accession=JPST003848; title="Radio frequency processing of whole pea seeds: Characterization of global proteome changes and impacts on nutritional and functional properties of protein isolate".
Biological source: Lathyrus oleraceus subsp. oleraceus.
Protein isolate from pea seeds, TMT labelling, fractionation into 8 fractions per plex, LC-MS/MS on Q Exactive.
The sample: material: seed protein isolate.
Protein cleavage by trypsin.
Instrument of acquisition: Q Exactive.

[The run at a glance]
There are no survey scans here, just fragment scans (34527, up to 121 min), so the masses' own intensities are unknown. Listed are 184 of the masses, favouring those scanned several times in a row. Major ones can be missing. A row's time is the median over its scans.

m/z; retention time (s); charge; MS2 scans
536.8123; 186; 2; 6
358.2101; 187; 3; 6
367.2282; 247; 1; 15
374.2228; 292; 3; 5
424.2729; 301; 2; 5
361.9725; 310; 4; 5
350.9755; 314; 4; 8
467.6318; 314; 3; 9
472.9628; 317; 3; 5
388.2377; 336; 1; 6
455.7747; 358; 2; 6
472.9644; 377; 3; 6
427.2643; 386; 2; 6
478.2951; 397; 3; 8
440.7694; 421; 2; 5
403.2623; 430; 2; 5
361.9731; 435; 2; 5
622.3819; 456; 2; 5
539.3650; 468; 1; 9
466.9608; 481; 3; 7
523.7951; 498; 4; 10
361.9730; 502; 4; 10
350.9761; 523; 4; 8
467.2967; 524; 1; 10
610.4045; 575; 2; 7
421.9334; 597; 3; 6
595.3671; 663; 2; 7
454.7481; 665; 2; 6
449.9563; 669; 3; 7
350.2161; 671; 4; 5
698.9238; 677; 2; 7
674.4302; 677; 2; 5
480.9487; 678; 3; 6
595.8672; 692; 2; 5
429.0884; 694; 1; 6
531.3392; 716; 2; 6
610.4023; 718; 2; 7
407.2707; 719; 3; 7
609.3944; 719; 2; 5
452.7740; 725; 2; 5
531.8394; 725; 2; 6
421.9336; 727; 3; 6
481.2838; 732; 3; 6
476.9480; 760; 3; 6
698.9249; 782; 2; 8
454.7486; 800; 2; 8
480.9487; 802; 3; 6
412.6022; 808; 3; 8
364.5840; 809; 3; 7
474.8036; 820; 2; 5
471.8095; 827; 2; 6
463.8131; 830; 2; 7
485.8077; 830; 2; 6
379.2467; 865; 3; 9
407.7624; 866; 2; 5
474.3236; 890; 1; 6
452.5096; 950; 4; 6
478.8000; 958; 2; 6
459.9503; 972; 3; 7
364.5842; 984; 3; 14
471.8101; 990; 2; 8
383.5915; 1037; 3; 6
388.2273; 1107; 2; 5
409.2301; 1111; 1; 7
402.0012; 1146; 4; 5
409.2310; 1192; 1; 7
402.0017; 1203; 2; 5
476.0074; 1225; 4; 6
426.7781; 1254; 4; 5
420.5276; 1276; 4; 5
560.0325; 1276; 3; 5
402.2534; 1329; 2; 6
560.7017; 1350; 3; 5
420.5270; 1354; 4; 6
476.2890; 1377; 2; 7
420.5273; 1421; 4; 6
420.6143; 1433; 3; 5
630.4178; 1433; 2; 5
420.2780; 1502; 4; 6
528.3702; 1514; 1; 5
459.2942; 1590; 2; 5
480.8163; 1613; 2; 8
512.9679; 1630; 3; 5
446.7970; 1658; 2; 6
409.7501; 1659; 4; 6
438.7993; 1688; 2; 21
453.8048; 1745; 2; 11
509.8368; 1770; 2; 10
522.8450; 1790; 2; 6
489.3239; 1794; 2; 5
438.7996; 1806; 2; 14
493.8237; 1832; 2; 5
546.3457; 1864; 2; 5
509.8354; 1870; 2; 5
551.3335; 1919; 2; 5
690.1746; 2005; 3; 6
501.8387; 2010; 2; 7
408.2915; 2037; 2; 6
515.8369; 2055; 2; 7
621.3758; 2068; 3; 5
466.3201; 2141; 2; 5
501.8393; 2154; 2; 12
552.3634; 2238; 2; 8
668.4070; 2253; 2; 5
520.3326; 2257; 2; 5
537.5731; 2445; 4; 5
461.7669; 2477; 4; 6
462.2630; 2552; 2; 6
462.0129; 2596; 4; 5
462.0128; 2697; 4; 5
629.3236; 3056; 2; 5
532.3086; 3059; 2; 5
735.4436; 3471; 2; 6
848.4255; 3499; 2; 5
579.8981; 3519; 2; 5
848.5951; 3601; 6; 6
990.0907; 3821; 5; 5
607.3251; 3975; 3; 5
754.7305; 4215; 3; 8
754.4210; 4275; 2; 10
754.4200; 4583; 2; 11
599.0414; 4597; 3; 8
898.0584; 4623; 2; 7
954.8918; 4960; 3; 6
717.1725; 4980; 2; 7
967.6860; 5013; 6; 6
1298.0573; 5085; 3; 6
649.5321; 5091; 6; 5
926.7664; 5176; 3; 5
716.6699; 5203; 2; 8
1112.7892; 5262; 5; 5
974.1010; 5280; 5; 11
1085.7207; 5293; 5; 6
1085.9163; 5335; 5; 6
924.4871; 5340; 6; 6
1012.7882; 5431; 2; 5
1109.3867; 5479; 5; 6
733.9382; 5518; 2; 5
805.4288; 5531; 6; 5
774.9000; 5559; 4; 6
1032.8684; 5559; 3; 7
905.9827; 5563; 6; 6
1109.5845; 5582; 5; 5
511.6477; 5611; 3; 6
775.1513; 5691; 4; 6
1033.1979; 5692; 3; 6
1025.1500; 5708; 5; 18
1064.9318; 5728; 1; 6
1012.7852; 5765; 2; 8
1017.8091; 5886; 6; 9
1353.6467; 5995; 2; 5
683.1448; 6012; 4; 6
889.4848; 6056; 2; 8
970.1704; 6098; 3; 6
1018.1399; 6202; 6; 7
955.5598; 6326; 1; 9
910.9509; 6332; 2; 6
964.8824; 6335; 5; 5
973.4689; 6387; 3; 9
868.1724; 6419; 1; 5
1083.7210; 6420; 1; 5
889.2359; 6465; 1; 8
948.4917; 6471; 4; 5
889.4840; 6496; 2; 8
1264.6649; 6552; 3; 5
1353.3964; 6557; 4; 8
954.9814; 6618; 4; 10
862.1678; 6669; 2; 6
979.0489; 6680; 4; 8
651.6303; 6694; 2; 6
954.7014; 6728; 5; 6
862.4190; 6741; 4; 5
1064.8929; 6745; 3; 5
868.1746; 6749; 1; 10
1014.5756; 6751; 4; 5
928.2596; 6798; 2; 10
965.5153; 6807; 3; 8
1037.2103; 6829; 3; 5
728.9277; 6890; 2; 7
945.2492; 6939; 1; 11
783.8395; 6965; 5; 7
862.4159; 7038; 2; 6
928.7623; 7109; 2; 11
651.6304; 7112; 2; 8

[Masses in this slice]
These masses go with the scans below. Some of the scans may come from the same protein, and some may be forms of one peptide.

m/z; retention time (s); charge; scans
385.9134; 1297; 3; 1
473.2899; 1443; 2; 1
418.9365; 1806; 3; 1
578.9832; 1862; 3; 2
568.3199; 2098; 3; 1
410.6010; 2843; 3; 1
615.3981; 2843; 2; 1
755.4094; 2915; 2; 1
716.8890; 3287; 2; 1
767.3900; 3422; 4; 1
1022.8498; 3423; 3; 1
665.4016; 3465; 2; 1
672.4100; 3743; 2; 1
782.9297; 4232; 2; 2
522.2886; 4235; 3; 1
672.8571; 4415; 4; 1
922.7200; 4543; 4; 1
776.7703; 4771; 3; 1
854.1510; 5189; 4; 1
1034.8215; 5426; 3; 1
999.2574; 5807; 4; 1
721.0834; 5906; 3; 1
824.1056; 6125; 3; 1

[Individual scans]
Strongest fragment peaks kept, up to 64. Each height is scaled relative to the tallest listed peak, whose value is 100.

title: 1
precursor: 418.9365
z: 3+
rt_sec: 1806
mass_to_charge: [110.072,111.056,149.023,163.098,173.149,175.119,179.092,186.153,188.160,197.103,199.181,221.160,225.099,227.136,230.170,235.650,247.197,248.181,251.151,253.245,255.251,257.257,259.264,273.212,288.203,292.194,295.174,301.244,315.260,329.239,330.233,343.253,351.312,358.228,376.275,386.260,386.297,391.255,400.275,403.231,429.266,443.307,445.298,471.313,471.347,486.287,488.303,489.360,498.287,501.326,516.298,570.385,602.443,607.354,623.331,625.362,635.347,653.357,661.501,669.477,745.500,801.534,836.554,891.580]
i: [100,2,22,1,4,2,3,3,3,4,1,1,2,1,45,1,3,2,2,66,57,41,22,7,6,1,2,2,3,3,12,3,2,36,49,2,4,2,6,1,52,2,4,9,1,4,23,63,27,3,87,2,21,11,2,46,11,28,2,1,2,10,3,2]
Proposed peptides:
1. [TMT6plex]-QASHLLK[TMT6plex], probability 0.99
Peak assignments:
- y1+, 376.28
- y2+, 489.36
- y3+, 602.44
- b1+, 358.23
- b2+, 429.27
- b3+, 516.30
- b4+, 653.36
- y2-H2O+, 471.35
- b3-H2O+, 498.29
- b4-H2O+, 635.35
- a1+, 330.23
- a3+, 488.30
- a4+, 625.36
- internal SH-CO, 197.10
- internal SH, 225.10
- internal HL, 251.15
- imm H, 110.07
- intact tag, 230.17

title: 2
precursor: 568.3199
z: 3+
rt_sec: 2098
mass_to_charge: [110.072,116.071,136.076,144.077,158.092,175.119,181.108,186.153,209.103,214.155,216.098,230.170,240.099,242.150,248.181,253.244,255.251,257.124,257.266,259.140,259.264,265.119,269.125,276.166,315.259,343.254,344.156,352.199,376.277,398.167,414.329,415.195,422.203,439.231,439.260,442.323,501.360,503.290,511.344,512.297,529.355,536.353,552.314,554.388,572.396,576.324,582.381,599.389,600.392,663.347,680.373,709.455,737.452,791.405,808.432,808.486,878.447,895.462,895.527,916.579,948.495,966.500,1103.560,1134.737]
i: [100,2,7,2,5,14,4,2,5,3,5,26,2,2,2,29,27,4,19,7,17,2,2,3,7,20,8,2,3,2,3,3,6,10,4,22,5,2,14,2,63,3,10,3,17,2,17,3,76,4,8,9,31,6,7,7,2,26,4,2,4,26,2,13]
Proposed peptides:
1. [TMT6plex]-LVSAHASQQIYTR, probability 0.99
Peak assignments:
- y1+, 175.12
- y2+, 276.17
- y3+, 439.23
- y4+, 552.31
- y5+, 680.37
- y6+, 808.43
- y7+, 895.46
- y8+, 966.50
- y9+, 1103.56
- b1+, 343.25
- b2+, 442.32
- b3+, 529.36
- b4+, 600.39
- b5+, 737.45
- b6+, 808.49
- b7+, 895.53
- b8++, 512.30
- b9++, 576.32
- y1-NH3+, 158.09
- y2-NH3+, 259.14
- y3-NH3+, 422.20
- y5-NH3+, 663.35
- y6-NH3+, 791.41
- y8-H2O+, 948.50
- b3-H2O+, 511.34
- b4-H2O+, 582.38
- b7-H2O++, 439.26
- b8-H2O++, 503.29
- a1+, 315.26
- a2+, 414.33
- a3+, 501.36
- a4+, 572.40
- a5+, 709.46
- internal AH-CO, 181.11
- internal AH, 209.10
- internal QI-CO, 214.16
- internal SQ, 216.10
- internal QI, 242.15
- internal QQ, 257.12
- internal YT, 265.12
- internal SQQ, 344.16
- internal ASQQ, 415.20
- imm H, 110.07
- imm Y, 136.08
- intact tag, 230.17

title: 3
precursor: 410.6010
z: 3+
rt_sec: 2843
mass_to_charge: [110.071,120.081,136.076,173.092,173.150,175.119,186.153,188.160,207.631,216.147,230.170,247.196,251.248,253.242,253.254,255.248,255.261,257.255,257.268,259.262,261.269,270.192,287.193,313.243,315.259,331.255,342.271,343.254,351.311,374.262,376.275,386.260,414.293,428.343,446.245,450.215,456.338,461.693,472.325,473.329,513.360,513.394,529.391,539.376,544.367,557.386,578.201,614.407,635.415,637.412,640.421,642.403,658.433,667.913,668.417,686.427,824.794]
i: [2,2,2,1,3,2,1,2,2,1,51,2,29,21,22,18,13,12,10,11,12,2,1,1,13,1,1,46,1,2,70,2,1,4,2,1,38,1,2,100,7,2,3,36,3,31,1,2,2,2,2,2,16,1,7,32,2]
Proposed peptides:
1. [TMT6plex]-LLTEAPK[TMT6plex], probability 0.99
Peak assignments:
- y1+, 376.28
- y2+, 473.33
- y3+, 544.37
- b1+, 343.25
- b2+, 456.34
- b3+, 557.39
- b4+, 686.43
- b3-H2O+, 539.38
- b4-H2O+, 668.42
- a1+, 315.26
- a2+, 428.34
- a3+, 529.39
- a4+, 658.43
- intact tag, 230.17

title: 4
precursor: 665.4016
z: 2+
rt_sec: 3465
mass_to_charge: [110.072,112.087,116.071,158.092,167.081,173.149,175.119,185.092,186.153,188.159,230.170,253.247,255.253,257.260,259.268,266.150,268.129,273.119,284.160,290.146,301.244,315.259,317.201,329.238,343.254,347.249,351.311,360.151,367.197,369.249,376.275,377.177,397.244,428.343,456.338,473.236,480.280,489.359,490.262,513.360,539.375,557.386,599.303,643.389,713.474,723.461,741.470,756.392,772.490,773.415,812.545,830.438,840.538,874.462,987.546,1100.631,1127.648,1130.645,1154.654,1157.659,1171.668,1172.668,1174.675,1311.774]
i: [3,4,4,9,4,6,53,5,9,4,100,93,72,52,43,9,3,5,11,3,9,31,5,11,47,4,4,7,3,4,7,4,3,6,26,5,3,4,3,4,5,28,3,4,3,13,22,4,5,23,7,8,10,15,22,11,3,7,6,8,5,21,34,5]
Proposed peptides:
1. [TMT6plex]-LITPSVLSDR, probability 0.99
Peak assignments:
- y1+, 175.12
- y2+, 290.15
- y3+, 377.18
- y4+, 490.26
- y7+, 773.42
- y8+, 874.46
- y9+, 987.55
- b1+, 343.25
- b2+, 456.34
- b3+, 557.39
- b5+, 741.47
- b6+, 840.54
- y1-NH3+, 158.09
- y2-NH3+, 273.12
- y3-NH3+, 360.15
- y4-NH3+, 473.24
- y7-NH3+, 756.39
- b3-H2O+, 539.38
- b5-H2O+, 723.46
- a1+, 315.26
- a2+, 428.34
- a5+, 713.47
- a6+, 812.55
- internal PSV-H2O, 266.15
- internal PSV, 284.16
- internal PSVL, 397.24
- internal PSVLSD, 599.30
- imm R-NH3, 112.09
- intact tag, 230.17

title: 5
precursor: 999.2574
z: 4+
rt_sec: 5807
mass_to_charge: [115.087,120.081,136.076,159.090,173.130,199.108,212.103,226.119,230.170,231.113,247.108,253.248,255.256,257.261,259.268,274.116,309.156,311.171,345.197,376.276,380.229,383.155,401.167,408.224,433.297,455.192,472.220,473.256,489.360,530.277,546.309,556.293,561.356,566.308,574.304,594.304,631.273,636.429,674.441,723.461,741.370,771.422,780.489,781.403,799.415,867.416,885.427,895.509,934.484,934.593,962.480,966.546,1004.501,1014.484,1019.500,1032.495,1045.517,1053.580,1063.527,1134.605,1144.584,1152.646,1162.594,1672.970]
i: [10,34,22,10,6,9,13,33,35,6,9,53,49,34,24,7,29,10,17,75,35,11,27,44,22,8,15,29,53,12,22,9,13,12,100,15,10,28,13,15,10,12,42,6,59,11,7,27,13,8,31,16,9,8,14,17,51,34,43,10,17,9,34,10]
Proposed peptides:
1. [TMT6plex]-DQTPQYTVPPNVWFGSFPTSDFTVSADGSFLK[TMT6plex], probability 0.99
Peak assignments:
- y1+, 376.28
- y2+, 489.36
- y3+, 636.43
- y4+, 723.46
- y5+, 780.49
- y6+, 895.51
- y7+, 966.55
- y8+, 1053.58
- y9+, 1152.65
- b1+, 345.20
- b2+, 473.26
- b3+, 574.30
- b5+, 799.42
- b6+, 962.48
- b7+, 1063.53
- b8+, 1162.59
- b3-H2O+, 556.29
- b5-H2O+, 781.40
- b7-H2O+, 1045.52
- b8-H2O+, 1144.58
- a3+, 546.31
- a5+, 771.42
- a6+, 934.48
- a8+, 1134.61
- internal TP, 199.11
- internal PN, 212.10
- internal PQ, 226.12
- internal PPN, 309.16
- internal PNV, 311.17
- internal PTSD, 401.17
- internal VPPN, 408.22
- internal PPNVW, 594.30
- internal PPNVWF, 741.37
- imm F, 120.08
- imm Y, 136.08
- imm W, 159.09
- intact tag, 230.17

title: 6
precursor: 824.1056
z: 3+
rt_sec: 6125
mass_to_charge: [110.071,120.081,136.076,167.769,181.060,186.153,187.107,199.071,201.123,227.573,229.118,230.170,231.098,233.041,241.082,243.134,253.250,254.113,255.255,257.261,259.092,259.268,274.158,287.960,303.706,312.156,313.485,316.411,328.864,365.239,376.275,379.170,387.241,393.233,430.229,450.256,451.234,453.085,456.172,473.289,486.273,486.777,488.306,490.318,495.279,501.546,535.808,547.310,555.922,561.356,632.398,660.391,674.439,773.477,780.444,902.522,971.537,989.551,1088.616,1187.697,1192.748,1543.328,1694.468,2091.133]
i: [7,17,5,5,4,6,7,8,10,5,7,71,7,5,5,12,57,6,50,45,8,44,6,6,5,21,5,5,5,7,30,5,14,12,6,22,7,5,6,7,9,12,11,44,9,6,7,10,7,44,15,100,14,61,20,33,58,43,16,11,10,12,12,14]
Proposed peptides:
1. [+229.1629]-YGPILESVVTC[+45.9877]TEELANK[+229.1629], probability 0.90
Peak assignments:
- y1+, 376.28
- y2+, 490.32
- y3+, 561.36
- y4+, 674.44
- b1+, 393.23
- b2+, 450.26
- b3+, 547.31
- b4+, 660.39
- b5+, 773.48
- b6+, 902.52
- b7+, 989.55
- b8+, 1088.62
- b9+, 1187.70
- y2-NH3+, 473.29
- b7-H2O+, 971.54
- a1+, 365.24
- a4+, 632.40
- internal SV, 187.11
- internal VT, 201.12
- internal TE, 231.10
- internal EE-H2O, 241.08
- internal LE, 243.13
- internal EE, 259.09
- imm Y, 136.08
- intact tag, 230.17

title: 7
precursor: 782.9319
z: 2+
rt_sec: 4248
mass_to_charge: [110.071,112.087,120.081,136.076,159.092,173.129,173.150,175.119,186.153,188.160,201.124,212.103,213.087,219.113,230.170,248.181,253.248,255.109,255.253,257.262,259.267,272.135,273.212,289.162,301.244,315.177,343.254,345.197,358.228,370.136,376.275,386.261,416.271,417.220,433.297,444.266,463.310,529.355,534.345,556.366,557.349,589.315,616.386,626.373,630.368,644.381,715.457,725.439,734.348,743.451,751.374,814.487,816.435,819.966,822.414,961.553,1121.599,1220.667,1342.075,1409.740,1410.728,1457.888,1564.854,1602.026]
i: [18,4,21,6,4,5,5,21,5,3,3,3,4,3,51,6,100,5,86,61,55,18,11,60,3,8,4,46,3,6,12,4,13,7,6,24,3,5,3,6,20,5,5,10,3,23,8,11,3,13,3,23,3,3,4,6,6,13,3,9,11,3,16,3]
Proposed peptides:
1. [TMT6plex]-DVLSVAFSIDNR, probability 0.99
Peak assignments:
- y1+, 175.12
- y2+, 289.16
- y6+, 751.37
- y7+, 822.41
- y10+, 1121.60
- y11+, 1220.67
- b1+, 345.20
- b2+, 444.27
- b3+, 557.35
- b4+, 644.38
- b5+, 743.45
- b6+, 814.49
- b7+, 961.55
- y2-NH3+, 272.14
- y6-NH3+, 734.35
- b4-H2O+, 626.37
- b5-H2O+, 725.44
- a2+, 416.27
- a3+, 529.36
- a4+, 616.39
- a5+, 715.46
- prec+, 1564.85
- imm R-NH3, 112.09
- imm F, 120.08
- intact tag, 230.17

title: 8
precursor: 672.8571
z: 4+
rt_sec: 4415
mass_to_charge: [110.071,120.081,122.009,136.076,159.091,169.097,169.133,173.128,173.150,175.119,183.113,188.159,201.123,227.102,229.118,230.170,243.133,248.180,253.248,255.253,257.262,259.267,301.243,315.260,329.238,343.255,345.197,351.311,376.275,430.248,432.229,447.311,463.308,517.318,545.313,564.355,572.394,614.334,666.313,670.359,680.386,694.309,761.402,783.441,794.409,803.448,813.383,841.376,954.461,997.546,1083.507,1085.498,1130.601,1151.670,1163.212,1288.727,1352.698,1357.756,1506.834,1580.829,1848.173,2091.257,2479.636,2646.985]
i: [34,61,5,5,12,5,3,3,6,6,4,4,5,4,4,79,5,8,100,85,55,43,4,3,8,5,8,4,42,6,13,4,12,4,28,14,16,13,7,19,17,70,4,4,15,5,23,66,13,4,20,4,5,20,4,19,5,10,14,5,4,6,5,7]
Proposed peptides:
1. [+229.1629]-DSLC[+45.9877]FIEVFAHK[+229.1629]DDTSK[+229.1629], probability 0.90
Peak assignments:
- y1+, 376.28
- y2+, 463.31
- y3+, 564.36
- y5+, 794.41
- y6+, 1151.67
- y7+, 1288.73
- y7+++, 430.25
- y8++, 680.39
- y9+, 1506.83
- y10++, 803.45
- b1+, 345.20
- b2+, 432.23
- b3+, 545.31
- b4+, 694.31
- b5+, 841.38
- b6+, 954.46
- b7+, 1083.51
- a3+, 517.32
- a4+, 666.31
- a5+, 813.38
- internal SL-CO, 173.13
- internal SL-H2O, 183.11
- internal SL, 201.12
- internal EV, 229.12
- internal IE, 243.13
- imm H, 110.07
- imm F, 120.08
- intact tag, 230.17

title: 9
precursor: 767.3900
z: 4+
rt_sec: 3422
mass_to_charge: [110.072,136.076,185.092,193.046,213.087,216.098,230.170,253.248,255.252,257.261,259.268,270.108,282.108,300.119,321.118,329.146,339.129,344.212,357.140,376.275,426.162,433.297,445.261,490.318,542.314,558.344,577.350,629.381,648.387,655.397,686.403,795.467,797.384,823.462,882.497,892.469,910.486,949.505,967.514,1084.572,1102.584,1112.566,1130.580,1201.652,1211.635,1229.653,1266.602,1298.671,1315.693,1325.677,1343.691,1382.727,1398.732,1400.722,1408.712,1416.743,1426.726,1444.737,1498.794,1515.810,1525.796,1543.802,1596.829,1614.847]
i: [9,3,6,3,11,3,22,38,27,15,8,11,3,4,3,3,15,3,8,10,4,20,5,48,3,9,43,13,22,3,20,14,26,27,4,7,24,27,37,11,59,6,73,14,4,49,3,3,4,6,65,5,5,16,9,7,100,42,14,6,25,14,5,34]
Proposed peptides:
1. [+229.1629]-NTLAGHSGYVNTVAVSPDGSLC[+45.9877]ASGGK[+229.1629], probability 0.90
Peak assignments:
- y1+, 376.28
- y2+, 433.30
- y3+, 490.32
- y4+, 577.35
- y5+, 648.39
- y6+, 797.38
- y11+, 1266.60
- b1+, 344.21
- b2+, 445.26
- b3+, 558.34
- b4+, 629.38
- b5+, 686.40
- b6+, 823.46
- b7+, 910.49
- b8+, 967.51
- b9+, 1130.58
- b10+, 1229.65
- b11+, 1343.69
- b12+, 1444.74
- b13+, 1543.80
- b14+, 1614.85
- b17++, 949.51
- b9-H2O+, 1112.57
- b10-H2O+, 1211.64
- b11-H2O+, 1325.68
- b12-H2O+, 1426.73
- b13-H2O+, 1525.80
- b14-H2O+, 1596.83
- a6+, 795.47
- a7+, 882.50
- a9+, 1102.58
- a10+, 1201.65
- a11+, 1315.69
- a12+, 1416.74
- a13+, 1515.81
- internal SP, 185.09
- internal PD, 213.09
- internal NT, 216.10
- internal PDG, 270.11
- internal SPD-H2O, 282.11
- internal SPD, 300.12
- internal SPDG, 357.14
- imm H, 110.07
- imm Y, 136.08
- intact tag, 230.17

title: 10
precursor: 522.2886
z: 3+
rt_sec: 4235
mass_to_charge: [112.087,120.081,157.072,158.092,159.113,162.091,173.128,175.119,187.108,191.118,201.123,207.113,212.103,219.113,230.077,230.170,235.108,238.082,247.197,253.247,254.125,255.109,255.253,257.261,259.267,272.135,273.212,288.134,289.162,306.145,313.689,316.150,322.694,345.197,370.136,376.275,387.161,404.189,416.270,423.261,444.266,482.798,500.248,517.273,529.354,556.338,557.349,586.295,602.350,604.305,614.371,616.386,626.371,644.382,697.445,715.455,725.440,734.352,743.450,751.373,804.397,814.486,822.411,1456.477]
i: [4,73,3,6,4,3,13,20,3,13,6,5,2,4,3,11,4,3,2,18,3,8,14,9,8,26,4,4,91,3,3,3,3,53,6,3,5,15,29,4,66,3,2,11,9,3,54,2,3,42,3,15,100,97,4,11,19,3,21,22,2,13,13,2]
Same neutral mass as scan 7, at another charge and at about the same time. The peaks in common include scan 7's b3+, b4+, b5+, b6+, y1+, y2+, y6+ and y7+.
Proposed peptides:
1. [TMT6plex]-DVLSVAFSIDNR, probability 0.99
Peak assignments:
- y1+, 175.12
- y2+, 289.16
- y3+, 404.19
- y4+, 517.27
- y5+, 604.31
- y6+, 751.37
- y7+, 822.41
- b1+, 345.20
- b2+, 444.27
- b3+, 557.35
- b4+, 644.38
- b5+, 743.45
- b6+, 814.49
- y1-NH3+, 158.09
- y2-NH3+, 272.14
- y3-NH3+, 387.16
- y4-NH3+, 500.25
- y5-H2O+, 586.30
- y6-NH3+, 734.35
- y7-H2O+, 804.40
- b4-H2O+, 626.37
- b5-H2O+, 725.44
- a2+, 416.27
- a3+, 529.35
- a4+, 616.39
- a5+, 715.46
- internal SV-CO, 159.11
- internal LS-CO, 173.13
- internal SV, 187.11
- internal AF-CO, 191.12
- internal LS, 201.12
- internal FS-CO, 207.11
- internal AF, 219.11
- internal DN, 230.08
- internal FS, 235.11
- internal AFS-H2O, 288.13
- internal AFS, 306.15
- internal SID, 316.15
- imm R-NH3, 112.09
- imm F, 120.08
- intact tag, 230.17

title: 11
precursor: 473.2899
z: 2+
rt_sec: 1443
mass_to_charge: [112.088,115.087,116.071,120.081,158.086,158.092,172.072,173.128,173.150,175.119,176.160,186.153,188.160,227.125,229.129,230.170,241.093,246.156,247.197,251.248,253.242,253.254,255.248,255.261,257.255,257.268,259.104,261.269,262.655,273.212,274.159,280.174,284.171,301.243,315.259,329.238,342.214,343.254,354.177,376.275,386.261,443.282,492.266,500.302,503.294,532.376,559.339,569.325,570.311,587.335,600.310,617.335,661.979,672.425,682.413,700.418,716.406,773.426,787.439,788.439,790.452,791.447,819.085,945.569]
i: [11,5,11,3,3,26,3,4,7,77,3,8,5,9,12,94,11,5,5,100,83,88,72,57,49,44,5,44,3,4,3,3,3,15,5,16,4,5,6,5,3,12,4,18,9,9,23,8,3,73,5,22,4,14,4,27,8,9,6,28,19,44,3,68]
Proposed peptides:
1. [TMT6plex]-VNGSLAR, probability 0.90
Peak assignments:
- y1+, 175.12
- y2+, 246.16
- y5+, 503.29
- y6+, 617.34
- b1+, 329.24
- b2+, 443.28
- b3+, 500.30
- b4+, 587.34
- b5+, 700.42
- y1-NH3+, 158.09
- y2-NH3+, 229.13
- y3-NH3+, 342.21
- y6-NH3+, 600.31
- b4-H2O+, 569.33
- b4-NH3+, 570.31
- b5-H2O+, 682.41
- a1+, 301.24
- a4+, 559.34
- a5+, 672.43
- prec+, 945.57
- internal NGS-H2O, 241.09
- internal NGS, 259.10
- imm R-NH3, 112.09
- intact tag, 230.17

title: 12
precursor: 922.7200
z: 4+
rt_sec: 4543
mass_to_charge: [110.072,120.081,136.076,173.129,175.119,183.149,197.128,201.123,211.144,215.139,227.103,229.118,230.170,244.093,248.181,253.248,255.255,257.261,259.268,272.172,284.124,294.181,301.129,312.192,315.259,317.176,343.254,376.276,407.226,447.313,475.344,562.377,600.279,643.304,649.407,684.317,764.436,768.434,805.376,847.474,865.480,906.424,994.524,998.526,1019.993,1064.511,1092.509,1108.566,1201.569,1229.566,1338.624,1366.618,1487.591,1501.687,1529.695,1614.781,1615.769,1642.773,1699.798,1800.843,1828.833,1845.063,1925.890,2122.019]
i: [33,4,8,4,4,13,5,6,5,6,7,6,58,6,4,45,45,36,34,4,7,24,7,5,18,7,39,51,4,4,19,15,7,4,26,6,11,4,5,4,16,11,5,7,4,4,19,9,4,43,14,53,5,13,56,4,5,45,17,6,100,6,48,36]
Proposed peptides:
1. [+229.1629]-IPC[+45.9877]SETWHHYIGEPITVVELNETDSSVK[+229.1629], probability 0.90
Peak assignments:
- y1+, 376.28
- y2+, 475.34
- y3+, 562.38
- y4+, 649.41
- y5+, 764.44
- y6+, 865.48
- y7+, 994.52
- y8+, 1108.57
- b1+, 343.25
- b5+, 805.38
- b6+, 906.42
- b7+, 1092.51
- b8+, 1229.57
- b9+, 1366.62
- b10+, 1529.70
- b11+, 1642.77
- b12+, 1699.80
- b13+, 1828.83
- b14+, 1925.89
- b15++, 1019.99
- y6-H2O+, 847.47
- y26-H2O++, 1615.77
- b16-H2O+, 2122.02
- a1+, 315.26
- a7+, 1064.51
- a8+, 1201.57
- a9+, 1338.62
- a10+, 1501.69
- a11+, 1614.78
- a13+, 1800.84
- internal TV-CO, 173.13
- internal PI-CO, 183.15
- internal IT-H2O, 197.13
- internal TV, 201.12
- internal PI, 211.14
- internal IT, 215.14
- internal EP, 227.10
- internal VE, 229.12
- internal NE, 244.09
- internal GEP, 284.12
- internal PIT-H2O, 294.18
- internal HY, 301.13
- internal PIT, 312.19
- imm H, 110.07
- imm Y, 136.08
- intact tag, 230.17

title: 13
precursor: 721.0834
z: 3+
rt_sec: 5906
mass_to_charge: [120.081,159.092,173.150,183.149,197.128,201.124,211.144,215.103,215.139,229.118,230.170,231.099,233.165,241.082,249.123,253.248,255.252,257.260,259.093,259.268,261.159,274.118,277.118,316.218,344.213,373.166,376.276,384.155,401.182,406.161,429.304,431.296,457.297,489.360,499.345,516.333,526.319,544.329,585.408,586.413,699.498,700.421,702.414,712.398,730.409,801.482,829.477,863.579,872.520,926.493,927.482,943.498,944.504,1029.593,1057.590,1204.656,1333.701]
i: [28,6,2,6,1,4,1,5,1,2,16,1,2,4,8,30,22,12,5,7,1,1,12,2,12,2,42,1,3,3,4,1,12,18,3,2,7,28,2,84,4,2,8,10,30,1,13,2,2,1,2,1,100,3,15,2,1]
Proposed peptides:
1. [TMT6plex]-NLSWVDIFEEIPIK[TMT6plex], probability 0.99
Peak assignments:
- y1+, 376.28
- y2+, 489.36
- y3+, 586.41
- y4+, 699.50
- b1+, 344.21
- b2+, 457.30
- b3+, 544.33
- b4+, 730.41
- b5+, 829.48
- b6+, 944.50
- b7+, 1057.59
- b8+, 1204.66
- b9+, 1333.70
- b3-H2O+, 526.32
- b4-H2O+, 712.40
- b6-H2O+, 926.49
- b6-NH3+, 927.48
- a1+, 316.22
- a2+, 429.30
- a3+, 516.33
- a4+, 702.41
- a5+, 801.48
- a7+, 1029.59
- internal IP-CO, 183.15
- internal LS, 201.12
- internal IP, 211.14
- internal VD, 215.10
- internal DI, 229.12
- internal EE-CO, 231.10
- internal IF-CO, 233.17
- internal EE-H2O, 241.08
- internal FE-CO, 249.12
- internal EE, 259.09
- internal IF, 261.16
- internal SW, 274.12
- internal FE, 277.12
- internal WVD, 401.18
- internal FEE, 406.16
- imm F, 120.08
- imm W, 159.09
- intact tag, 230.17

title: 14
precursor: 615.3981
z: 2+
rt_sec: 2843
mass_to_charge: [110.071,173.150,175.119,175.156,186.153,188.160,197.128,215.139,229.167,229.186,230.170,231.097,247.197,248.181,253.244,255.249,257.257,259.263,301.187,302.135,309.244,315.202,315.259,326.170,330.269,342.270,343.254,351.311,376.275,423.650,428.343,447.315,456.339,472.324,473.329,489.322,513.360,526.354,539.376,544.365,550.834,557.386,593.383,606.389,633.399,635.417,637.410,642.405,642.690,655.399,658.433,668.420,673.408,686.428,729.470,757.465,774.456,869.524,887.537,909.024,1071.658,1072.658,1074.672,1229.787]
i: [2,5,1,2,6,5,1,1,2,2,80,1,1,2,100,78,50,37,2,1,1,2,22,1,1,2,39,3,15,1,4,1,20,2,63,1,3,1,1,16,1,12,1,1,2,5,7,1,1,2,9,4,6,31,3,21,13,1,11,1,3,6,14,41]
The same neutral mass as scan 3, at another charge and at about the same time. The peaks in common include that scan's b1+, b2+, b3+, b4+, y1+, y2+ and y3+.
Proposed peptides:
1. [TMT6plex]-LLTEAPK[TMT6plex], probability 0.99
Peak assignments:
- y1+, 376.28
- y2+, 473.33
- y3+, 544.37
- y4+, 673.41
- y5+, 774.46
- y6+, 887.54
- b1+, 343.25
- b2+, 456.34
- b3+, 557.39
- b4+, 686.43
- b5+, 757.47
- y3-H2O+, 526.35
- y4-H2O+, 655.40
- y6-H2O+, 869.52
- b3-H2O+, 539.38
- b4-H2O+, 668.42
- a1+, 315.26
- a2+, 428.34
- a4+, 658.43
- a5+, 729.47
- prec-H2O++, 606.39
- prec+, 1229.79
- internal TEA, 302.14
- intact tag, 230.17

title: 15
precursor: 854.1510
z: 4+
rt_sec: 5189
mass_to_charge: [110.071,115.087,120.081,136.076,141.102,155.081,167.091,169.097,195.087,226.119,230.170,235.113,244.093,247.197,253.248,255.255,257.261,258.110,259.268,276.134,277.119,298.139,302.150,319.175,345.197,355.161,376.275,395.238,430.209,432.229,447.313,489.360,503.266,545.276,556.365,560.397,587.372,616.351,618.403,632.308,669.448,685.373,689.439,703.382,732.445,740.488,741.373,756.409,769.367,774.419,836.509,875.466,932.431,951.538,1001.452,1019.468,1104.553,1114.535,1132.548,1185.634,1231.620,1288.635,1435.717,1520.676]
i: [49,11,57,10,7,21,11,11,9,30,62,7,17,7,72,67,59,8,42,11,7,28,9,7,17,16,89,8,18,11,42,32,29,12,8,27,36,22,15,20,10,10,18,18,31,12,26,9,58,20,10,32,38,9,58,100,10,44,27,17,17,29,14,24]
Proposed peptides:
1. [+229.1629]-DAESHYSLVGC[+45.9877]TC[+45.9877]APGFQFQDFELAK[+229.1629], probability 0.90
Peak assignments:
- y1+, 376.28
- y2+, 447.31
- y3+, 560.40
- y4+, 689.44
- y5+, 836.51
- y6+, 951.54
- b1+, 345.20
- b3+, 545.28
- b4+, 632.31
- b5+, 769.37
- b6+, 932.43
- b7+, 1019.47
- b8+, 1132.55
- b9+, 1231.62
- b10+, 1288.64
- b7-H2O+, 1001.45
- b8-H2O+, 1114.54
- b12-H2O+, 1520.68
- a5+, 741.37
- a8+, 1104.55
- internal AP-CO, 141.10
- internal PG, 155.08
- internal AP, 169.10
- internal APG, 226.12
- internal QD, 244.09
- internal FQ, 276.13
- internal FE, 277.12
- internal PGF, 302.15
- internal PGFQ, 430.21
- imm H, 110.07
- imm F, 120.08
- imm Y, 136.08
- intact tag, 230.17

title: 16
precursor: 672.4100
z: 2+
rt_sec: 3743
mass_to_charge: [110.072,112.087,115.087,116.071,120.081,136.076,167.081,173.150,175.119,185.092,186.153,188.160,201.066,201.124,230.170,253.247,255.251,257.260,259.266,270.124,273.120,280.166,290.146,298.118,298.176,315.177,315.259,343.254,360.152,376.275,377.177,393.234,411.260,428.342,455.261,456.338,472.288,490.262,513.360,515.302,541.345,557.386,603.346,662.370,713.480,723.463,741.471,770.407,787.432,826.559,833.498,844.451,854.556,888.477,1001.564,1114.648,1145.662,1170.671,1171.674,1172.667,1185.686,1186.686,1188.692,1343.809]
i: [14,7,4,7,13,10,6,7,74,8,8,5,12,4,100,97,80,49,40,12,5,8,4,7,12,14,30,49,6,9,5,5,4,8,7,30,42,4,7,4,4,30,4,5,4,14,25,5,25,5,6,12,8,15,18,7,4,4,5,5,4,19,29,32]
Proposed peptides:
1. [TMT6plex]-LITPSILSDR, probability 0.99
Peak assignments:
- y1+, 175.12
- y2+, 290.15
- y3+, 377.18
- y4+, 490.26
- y5+, 603.35
- y7+, 787.43
- y8+, 888.48
- y9+, 1001.56
- b1+, 343.25
- b2+, 456.34
- b3+, 557.39
- b5+, 741.47
- b6+, 854.56
- y2-NH3+, 273.12
- y3-NH3+, 360.15
- y7-NH3+, 770.41
- b5-H2O+, 723.46
- a1+, 315.26
- a2+, 428.34
- a5+, 713.48
- a6+, 826.56
- prec+, 1343.81
- internal PSI-H2O, 280.17
- internal PSI, 298.18
- internal PSIL, 411.26
- imm R-NH3, 112.09
- intact tag, 230.17

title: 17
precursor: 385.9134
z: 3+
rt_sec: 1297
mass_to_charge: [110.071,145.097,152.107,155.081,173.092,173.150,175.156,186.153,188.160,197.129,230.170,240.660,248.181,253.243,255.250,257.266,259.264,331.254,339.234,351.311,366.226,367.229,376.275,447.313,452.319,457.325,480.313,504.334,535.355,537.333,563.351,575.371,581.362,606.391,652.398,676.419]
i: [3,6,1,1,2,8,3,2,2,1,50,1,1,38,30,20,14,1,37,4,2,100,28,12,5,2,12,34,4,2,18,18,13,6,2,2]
Proposed peptides:
1. [TMT6plex]-HITAGAK[TMT6plex], probability 0.99
Peak assignments:
- y1+, 376.28
- y2+, 447.31
- y3+, 504.33
- y4+, 575.37
- y5+, 676.42
- b1+, 367.23
- b2+, 480.31
- b2++, 240.66
- b3+, 581.36
- b4+, 652.40
- b3-H2O+, 563.35
- a1+, 339.23
- a2+, 452.32
- internal TA-CO, 145.10
- internal TA-H2O, 155.08
- internal TA, 173.09
- imm H, 110.07
- intact tag, 230.17

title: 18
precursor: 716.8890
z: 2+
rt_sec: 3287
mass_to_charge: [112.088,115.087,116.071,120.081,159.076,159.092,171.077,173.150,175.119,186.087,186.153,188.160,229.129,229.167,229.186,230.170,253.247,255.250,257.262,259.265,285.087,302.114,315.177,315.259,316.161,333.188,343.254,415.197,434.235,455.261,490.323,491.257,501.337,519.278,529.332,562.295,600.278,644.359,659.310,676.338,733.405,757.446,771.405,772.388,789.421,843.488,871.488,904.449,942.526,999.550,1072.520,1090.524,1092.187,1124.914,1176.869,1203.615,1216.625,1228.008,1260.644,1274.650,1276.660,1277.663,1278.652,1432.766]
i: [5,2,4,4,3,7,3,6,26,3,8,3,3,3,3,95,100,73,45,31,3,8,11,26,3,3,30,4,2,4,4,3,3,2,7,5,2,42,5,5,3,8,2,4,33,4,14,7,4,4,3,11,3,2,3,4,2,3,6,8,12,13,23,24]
Proposed peptides:
1. [TMT6plex]-LWDLNAGTSAR, probability 0.99
Peak assignments:
- y1+, 175.12
- y3+, 333.19
- y4+, 434.24
- y5+, 491.26
- y6+, 562.30
- y7+, 676.34
- y8+, 789.42
- y9+, 904.45
- y10+, 1090.52
- b1+, 343.25
- b2+, 529.33
- b3+, 644.36
- b4+, 757.45
- b5+, 871.49
- b6+, 942.53
- b7+, 999.55
- y2-NH3+, 229.13
- y3-H2O+, 315.18
- y3-NH3+, 316.16
- y7-NH3+, 659.31
- y8-H2O+, 771.41
- y8-NH3+, 772.39
- y10-H2O+, 1072.52
- a1+, 315.26
- a2+, 501.34
- a5+, 843.49
- prec+, 1432.77
- internal WDL, 415.20
- imm R-NH3, 112.09
- imm W, 159.09
- intact tag, 230.17

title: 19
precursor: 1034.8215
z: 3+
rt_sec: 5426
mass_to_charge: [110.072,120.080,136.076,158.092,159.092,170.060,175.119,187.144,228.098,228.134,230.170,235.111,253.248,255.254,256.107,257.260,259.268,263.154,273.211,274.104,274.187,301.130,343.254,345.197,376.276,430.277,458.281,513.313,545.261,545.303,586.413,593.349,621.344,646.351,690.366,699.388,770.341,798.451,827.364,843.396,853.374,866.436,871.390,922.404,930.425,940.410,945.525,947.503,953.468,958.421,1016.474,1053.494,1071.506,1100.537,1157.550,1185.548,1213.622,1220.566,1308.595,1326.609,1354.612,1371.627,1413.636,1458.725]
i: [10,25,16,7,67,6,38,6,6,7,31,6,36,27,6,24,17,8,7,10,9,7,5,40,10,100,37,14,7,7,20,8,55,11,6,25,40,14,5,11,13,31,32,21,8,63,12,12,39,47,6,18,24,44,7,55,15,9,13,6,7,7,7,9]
Proposed peptides:
1. [+229.1629]-DIYC[+45.9877]TSLNWSADGSTLFSGYTDGVVR, probability 0.90
Peak assignments:
- y1+, 175.12
- y2+, 274.19
- y4+, 430.28
- y5+, 545.30
- y6+, 646.35
- y8+, 866.44
- y9+, 953.47
- y10+, 1100.54
- y11+, 1213.62
- y14+, 1458.73
- y19++, 1016.47
- b1+, 345.20
- b2+, 458.28
- b3+, 621.34
- b4+, 770.34
- b5+, 871.39
- b6+, 958.42
- b7+, 1071.51
- b8+, 1185.55
- b9+, 1371.63
- y1-NH3+, 158.09
- b5-H2O+, 853.37
- b6-H2O+, 940.41
- b7-H2O+, 1053.49
- b9-NH3+, 1354.61
- a3+, 593.35
- a5+, 843.40
- a6+, 930.43
- a8+, 1157.55
- internal LN, 228.13
- internal SAD, 274.10
- internal NW, 301.13
- imm F, 120.08
- imm Y, 136.08
- imm W, 159.09
- intact tag, 230.17

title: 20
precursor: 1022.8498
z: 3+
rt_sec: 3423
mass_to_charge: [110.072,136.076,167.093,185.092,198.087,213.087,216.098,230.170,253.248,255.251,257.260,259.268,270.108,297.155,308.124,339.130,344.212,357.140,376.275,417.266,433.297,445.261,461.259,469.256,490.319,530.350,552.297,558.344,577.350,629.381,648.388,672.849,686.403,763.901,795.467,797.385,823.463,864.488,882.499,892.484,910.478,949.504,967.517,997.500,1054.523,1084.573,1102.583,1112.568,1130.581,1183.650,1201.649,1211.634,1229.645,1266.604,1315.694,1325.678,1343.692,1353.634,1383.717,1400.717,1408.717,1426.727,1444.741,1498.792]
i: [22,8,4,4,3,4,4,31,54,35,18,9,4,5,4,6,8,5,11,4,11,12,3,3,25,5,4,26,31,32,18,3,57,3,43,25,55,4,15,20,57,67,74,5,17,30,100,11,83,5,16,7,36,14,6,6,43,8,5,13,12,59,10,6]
Same neutral mass as scan 9, in a different charge state and at about the same time. Recurring here: that scan's b17++, y1+, y2+, y3+, y4+, y5+, y6+ and y11+.
Proposed peptides:
1. [+229.1629]-NTLAGHSGYVNTVAVSPDGSLC[+45.9877]ASGGK[+229.1629], probability 0.90
Peak assignments:
- y1+, 376.28
- y2+, 433.30
- y3+, 490.32
- y4+, 577.35
- y5+, 648.39
- y6+, 797.39
- y8+, 997.50
- y9+, 1054.52
- y11+, 1266.60
- y12+, 1353.63
- b1+, 344.21
- b2+, 445.26
- b3+, 558.34
- b4+, 629.38
- b5+, 686.40
- b6+, 823.46
- b8+, 967.52
- b9+, 1130.58
- b10+, 1229.65
- b11+, 1343.69
- b12+, 1444.74
- b17++, 949.50
- b7-H2O+, 892.48
- b9-H2O+, 1112.57
- b10-H2O+, 1211.63
- b11-H2O+, 1325.68
- b12-H2O+, 1426.73
- a2+, 417.27
- a3+, 530.35
- a6+, 795.47
- a9+, 1102.58
- a10+, 1201.65
- a11+, 1315.69
- internal SP, 185.09
- internal NT-H2O, 198.09
- internal PD, 213.09
- internal NT, 216.10
- internal PDG, 270.11
- internal SGY, 308.12
- internal SPDG, 357.14
- imm H, 110.07
- imm Y, 136.08
- intact tag, 230.17

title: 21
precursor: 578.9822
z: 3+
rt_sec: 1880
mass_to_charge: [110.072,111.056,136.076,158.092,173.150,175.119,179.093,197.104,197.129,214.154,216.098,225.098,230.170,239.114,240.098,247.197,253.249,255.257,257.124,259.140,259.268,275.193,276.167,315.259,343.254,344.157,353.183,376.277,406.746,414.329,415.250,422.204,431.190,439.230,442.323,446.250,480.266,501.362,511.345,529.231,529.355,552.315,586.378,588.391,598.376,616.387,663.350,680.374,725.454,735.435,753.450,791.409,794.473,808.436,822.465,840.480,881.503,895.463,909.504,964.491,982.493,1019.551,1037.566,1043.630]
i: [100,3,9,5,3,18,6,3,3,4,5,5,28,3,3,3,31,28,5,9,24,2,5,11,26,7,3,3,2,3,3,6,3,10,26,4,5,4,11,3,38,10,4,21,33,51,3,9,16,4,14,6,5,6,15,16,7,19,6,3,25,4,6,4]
Proposed peptides:
1. [TMT6plex]-LVSSHSSQQIYTR, probability 0.99
Peak assignments:
- y1+, 175.12
- y2+, 276.17
- y3+, 439.23
- y4+, 552.32
- y5+, 680.37
- y6+, 808.44
- y7+, 895.46
- y8+, 982.49
- b1+, 343.25
- b2+, 442.32
- b3+, 529.36
- b4+, 616.39
- b5+, 753.45
- b6+, 840.48
- y1-NH3+, 158.09
- y2-NH3+, 259.14
- y3-NH3+, 422.20
- y5-NH3+, 663.35
- y6-NH3+, 791.41
- y8-H2O+, 964.49
- b3-H2O+, 511.35
- b4-H2O+, 598.38
- b5-H2O+, 735.44
- b6-H2O+, 822.47
- b7-H2O+, 909.50
- b8-H2O+, 1037.57
- a1+, 315.26
- a2+, 414.33
- a3+, 501.36
- a4+, 588.39
- a5+, 725.45
- internal SH-CO, 197.10
- internal SQ, 216.10
- internal SH, 225.10
- internal QQ, 257.12
- internal SQQ, 344.16
- internal SSQQ, 431.19
- imm H, 110.07
- imm Y, 136.08
- intact tag, 230.17

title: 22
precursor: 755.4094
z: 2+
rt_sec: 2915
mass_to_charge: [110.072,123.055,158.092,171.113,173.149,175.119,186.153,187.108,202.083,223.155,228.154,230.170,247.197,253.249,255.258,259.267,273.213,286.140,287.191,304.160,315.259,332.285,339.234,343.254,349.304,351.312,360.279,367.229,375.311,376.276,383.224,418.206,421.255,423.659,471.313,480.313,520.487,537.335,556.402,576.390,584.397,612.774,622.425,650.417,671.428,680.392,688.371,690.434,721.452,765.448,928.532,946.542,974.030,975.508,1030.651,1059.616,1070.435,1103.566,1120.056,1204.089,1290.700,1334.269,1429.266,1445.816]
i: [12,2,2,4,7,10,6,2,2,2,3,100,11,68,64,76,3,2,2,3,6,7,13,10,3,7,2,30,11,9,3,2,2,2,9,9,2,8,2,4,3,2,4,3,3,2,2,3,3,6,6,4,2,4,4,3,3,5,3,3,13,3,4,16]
Proposed peptides:
1. [TMT6plex]-LQLSTSSLM[Oxidation]ER, probability 0.90
Peak assignments:
- y1+, 175.12
- y2+, 304.16
- b1+, 343.25
- b2+, 471.31
- b3+, 584.40
- b4+, 671.43
- b7+, 946.54
- b8+, 1059.62
- y1-NH3+, 158.09
- y9-CH4SO+, 975.51
- y10-CH4SO+, 1103.57
- b7-H2O+, 928.53
- a1+, 315.26
- a3+, 556.40
- intact tag, 230.17

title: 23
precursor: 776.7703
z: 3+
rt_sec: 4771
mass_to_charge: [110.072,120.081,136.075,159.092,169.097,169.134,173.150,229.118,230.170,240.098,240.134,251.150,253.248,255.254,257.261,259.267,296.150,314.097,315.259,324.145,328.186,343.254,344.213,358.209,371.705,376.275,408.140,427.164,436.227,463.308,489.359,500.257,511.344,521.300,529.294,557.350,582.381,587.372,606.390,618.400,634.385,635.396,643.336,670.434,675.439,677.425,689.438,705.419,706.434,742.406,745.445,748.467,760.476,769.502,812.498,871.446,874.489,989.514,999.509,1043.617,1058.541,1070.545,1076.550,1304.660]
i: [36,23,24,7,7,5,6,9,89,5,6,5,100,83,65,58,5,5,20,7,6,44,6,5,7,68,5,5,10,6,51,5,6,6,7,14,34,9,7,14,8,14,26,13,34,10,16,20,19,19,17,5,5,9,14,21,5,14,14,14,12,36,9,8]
Proposed peptides:
1. [TMT6plex]-LPAAYEDSVEVLHWIK[TMT6plex], probability 0.99
Peak assignments:
- y1+, 376.28
- y2+, 489.36
- y3+, 675.44
- y4+, 812.50
- b1+, 343.25
- b3+, 511.34
- b4+, 582.38
- b5+, 745.45
- b6+, 874.49
- b7+, 989.51
- b8+, 1076.55
- b10+, 1304.66
- b8-H2O+, 1058.54
- a1+, 315.26
- internal PAA, 240.13
- internal VEV, 328.19
- internal YED, 408.14
- imm H, 110.07
- imm Y, 136.08
- imm W, 159.09
- intact tag, 230.17

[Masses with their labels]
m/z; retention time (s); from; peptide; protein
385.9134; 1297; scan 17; [TMT6plex]-HITAGAK[TMT6plex]; GAPA
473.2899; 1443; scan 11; [TMT6plex]-VNGSLAR; Ribosomal protein S25B (A0A9D5AM80)
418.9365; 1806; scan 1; [TMT6plex]-QASHLLK[TMT6plex]; GAPA
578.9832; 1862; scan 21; [TMT6plex]-LVSSHSSQQIYTR; a variant or close relative of Ribosomal protein S25B (A0A9D5AM80)
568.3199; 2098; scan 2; [TMT6plex]-LVSAHASQQIYTR; Ribosomal protein S25B (A0A9D5AM80)
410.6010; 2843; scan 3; [TMT6plex]-LLTEAPK[TMT6plex]; Ribosomal protein S25B (A0A9D5AM80)
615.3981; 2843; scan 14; [TMT6plex]-LLTEAPK[TMT6plex]; Ribosomal protein S25B (A0A9D5AM80)
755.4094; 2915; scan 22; [TMT6plex]-LQLSTSSLM[Oxidation]ER; Eukaryotic translation initiation factor 3 subunit H (A0A9D4Y4D3)
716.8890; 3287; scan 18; [TMT6plex]-LWDLNAGTSAR; Guanine nucleotide-binding protein subunit beta (A0A9D4VEV3)
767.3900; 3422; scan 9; [+229.1629]-NTLAGHSGYVNTVAVSPDGSLC[+45.9877]ASGGK[+229.1629]; Guanine nucleotide-binding protein subunit beta (A0A9D4VEV3)
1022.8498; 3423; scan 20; [+229.1629]-NTLAGHSGYVNTVAVSPDGSLC[+45.9877]ASGGK[+229.1629]; Guanine nucleotide-binding protein subunit beta (A0A9D4VEV3)
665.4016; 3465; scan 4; [TMT6plex]-LITPSVLSDR; Ribosomal protein S25B (A0A9D5AM80)
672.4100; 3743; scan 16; [TMT6plex]-LITPSILSDR; a variant or close relative of Ribosomal protein S25B (A0A9D5AM80)
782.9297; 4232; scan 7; [TMT6plex]-DVLSVAFSIDNR; Guanine nucleotide-binding protein subunit beta (A0A9D4VEV3)
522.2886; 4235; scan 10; [TMT6plex]-DVLSVAFSIDNR; Guanine nucleotide-binding protein subunit beta (A0A9D4VEV3)
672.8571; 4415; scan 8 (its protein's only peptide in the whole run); [+229.1629]-DSLC[+45.9877]FIEVFAHK[+229.1629]DDTSK[+229.1629]; PDC1 (rests on one peptide)
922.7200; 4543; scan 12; [+229.1629]-IPC[+45.9877]SETWHHYIGEPITVVELNETDSSVK[+229.1629]; DUF985 domain-containing protein (A0A9D4X603)
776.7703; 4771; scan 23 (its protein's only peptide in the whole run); [TMT6plex]-LPAAYEDSVEVLHWIK[TMT6plex]; Alpha/beta hydrolase fold-3 domain-containing protein (A0A9D4WGW5) (rests on one peptide)
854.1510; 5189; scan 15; [+229.1629]-DAESHYSLVGC[+45.9877]TC[+45.9877]APGFQFQDFELAK[+229.1629]; DUF985 domain-containing protein (A0A9D4X603)
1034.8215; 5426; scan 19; [+229.1629]-DIYC[+45.9877]TSLNWSADGSTLFSGYTDGVVR; Guanine nucleotide-binding protein subunit beta (A0A9D4VEV3)
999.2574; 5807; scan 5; [TMT6plex]-DQTPQYTVPPNVWFGSFPTSDFTVSADGSFLK[TMT6plex]; DUF985 domain-containing protein (A0A9D4X603)
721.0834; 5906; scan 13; [TMT6plex]-NLSWVDIFEEIPIK[TMT6plex]; Eukaryotic translation initiation factor 3 subunit H (A0A9D4Y4D3)
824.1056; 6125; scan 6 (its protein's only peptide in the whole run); [+229.1629]-YGPILESVVTC[+45.9877]TEELANK[+229.1629]; Amidase domain-containing protein (A0A9D4ZVD8) (rests on one peptide)

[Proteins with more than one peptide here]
- Scans 1 and 17: 2 peptides of Glyceraldehyde-3-phosphate dehydrogenase A, chloroplastic (GAPA, P12858). These scans cover residues 110-116 and 180-186 of its 405 residues.
- Scans 2, 3, 4, 11, 14, 16 and 21: 6 peptides of Ribosomal protein S25B (KIW84_057220, A0A9D5AM80) or of its close relatives.
- Scans 5, 12 and 15: 3 peptides of DUF985 domain-containing protein (KIW84_040664, A0A9D4X603). These scans cover residues 68-95, 106-137 and 142-167 of its 189 residues.
- Scans 7, 9, 10, 18, 19 and 20: 4 peptides of Guanine nucleotide-binding protein subunit beta (KIW84_070133, A0A9D4VEV3). These scans cover residues 89-99, 107-118, 187-213 and 292-317 of its 324 residues.
- Scans 13 and 22: 2 peptides of Eukaryotic translation initiation factor 3 subunit H (KIW84_035680, A0A9D4Y4D3). These scans cover residues 201-214 and 242-252 of its 362 residues.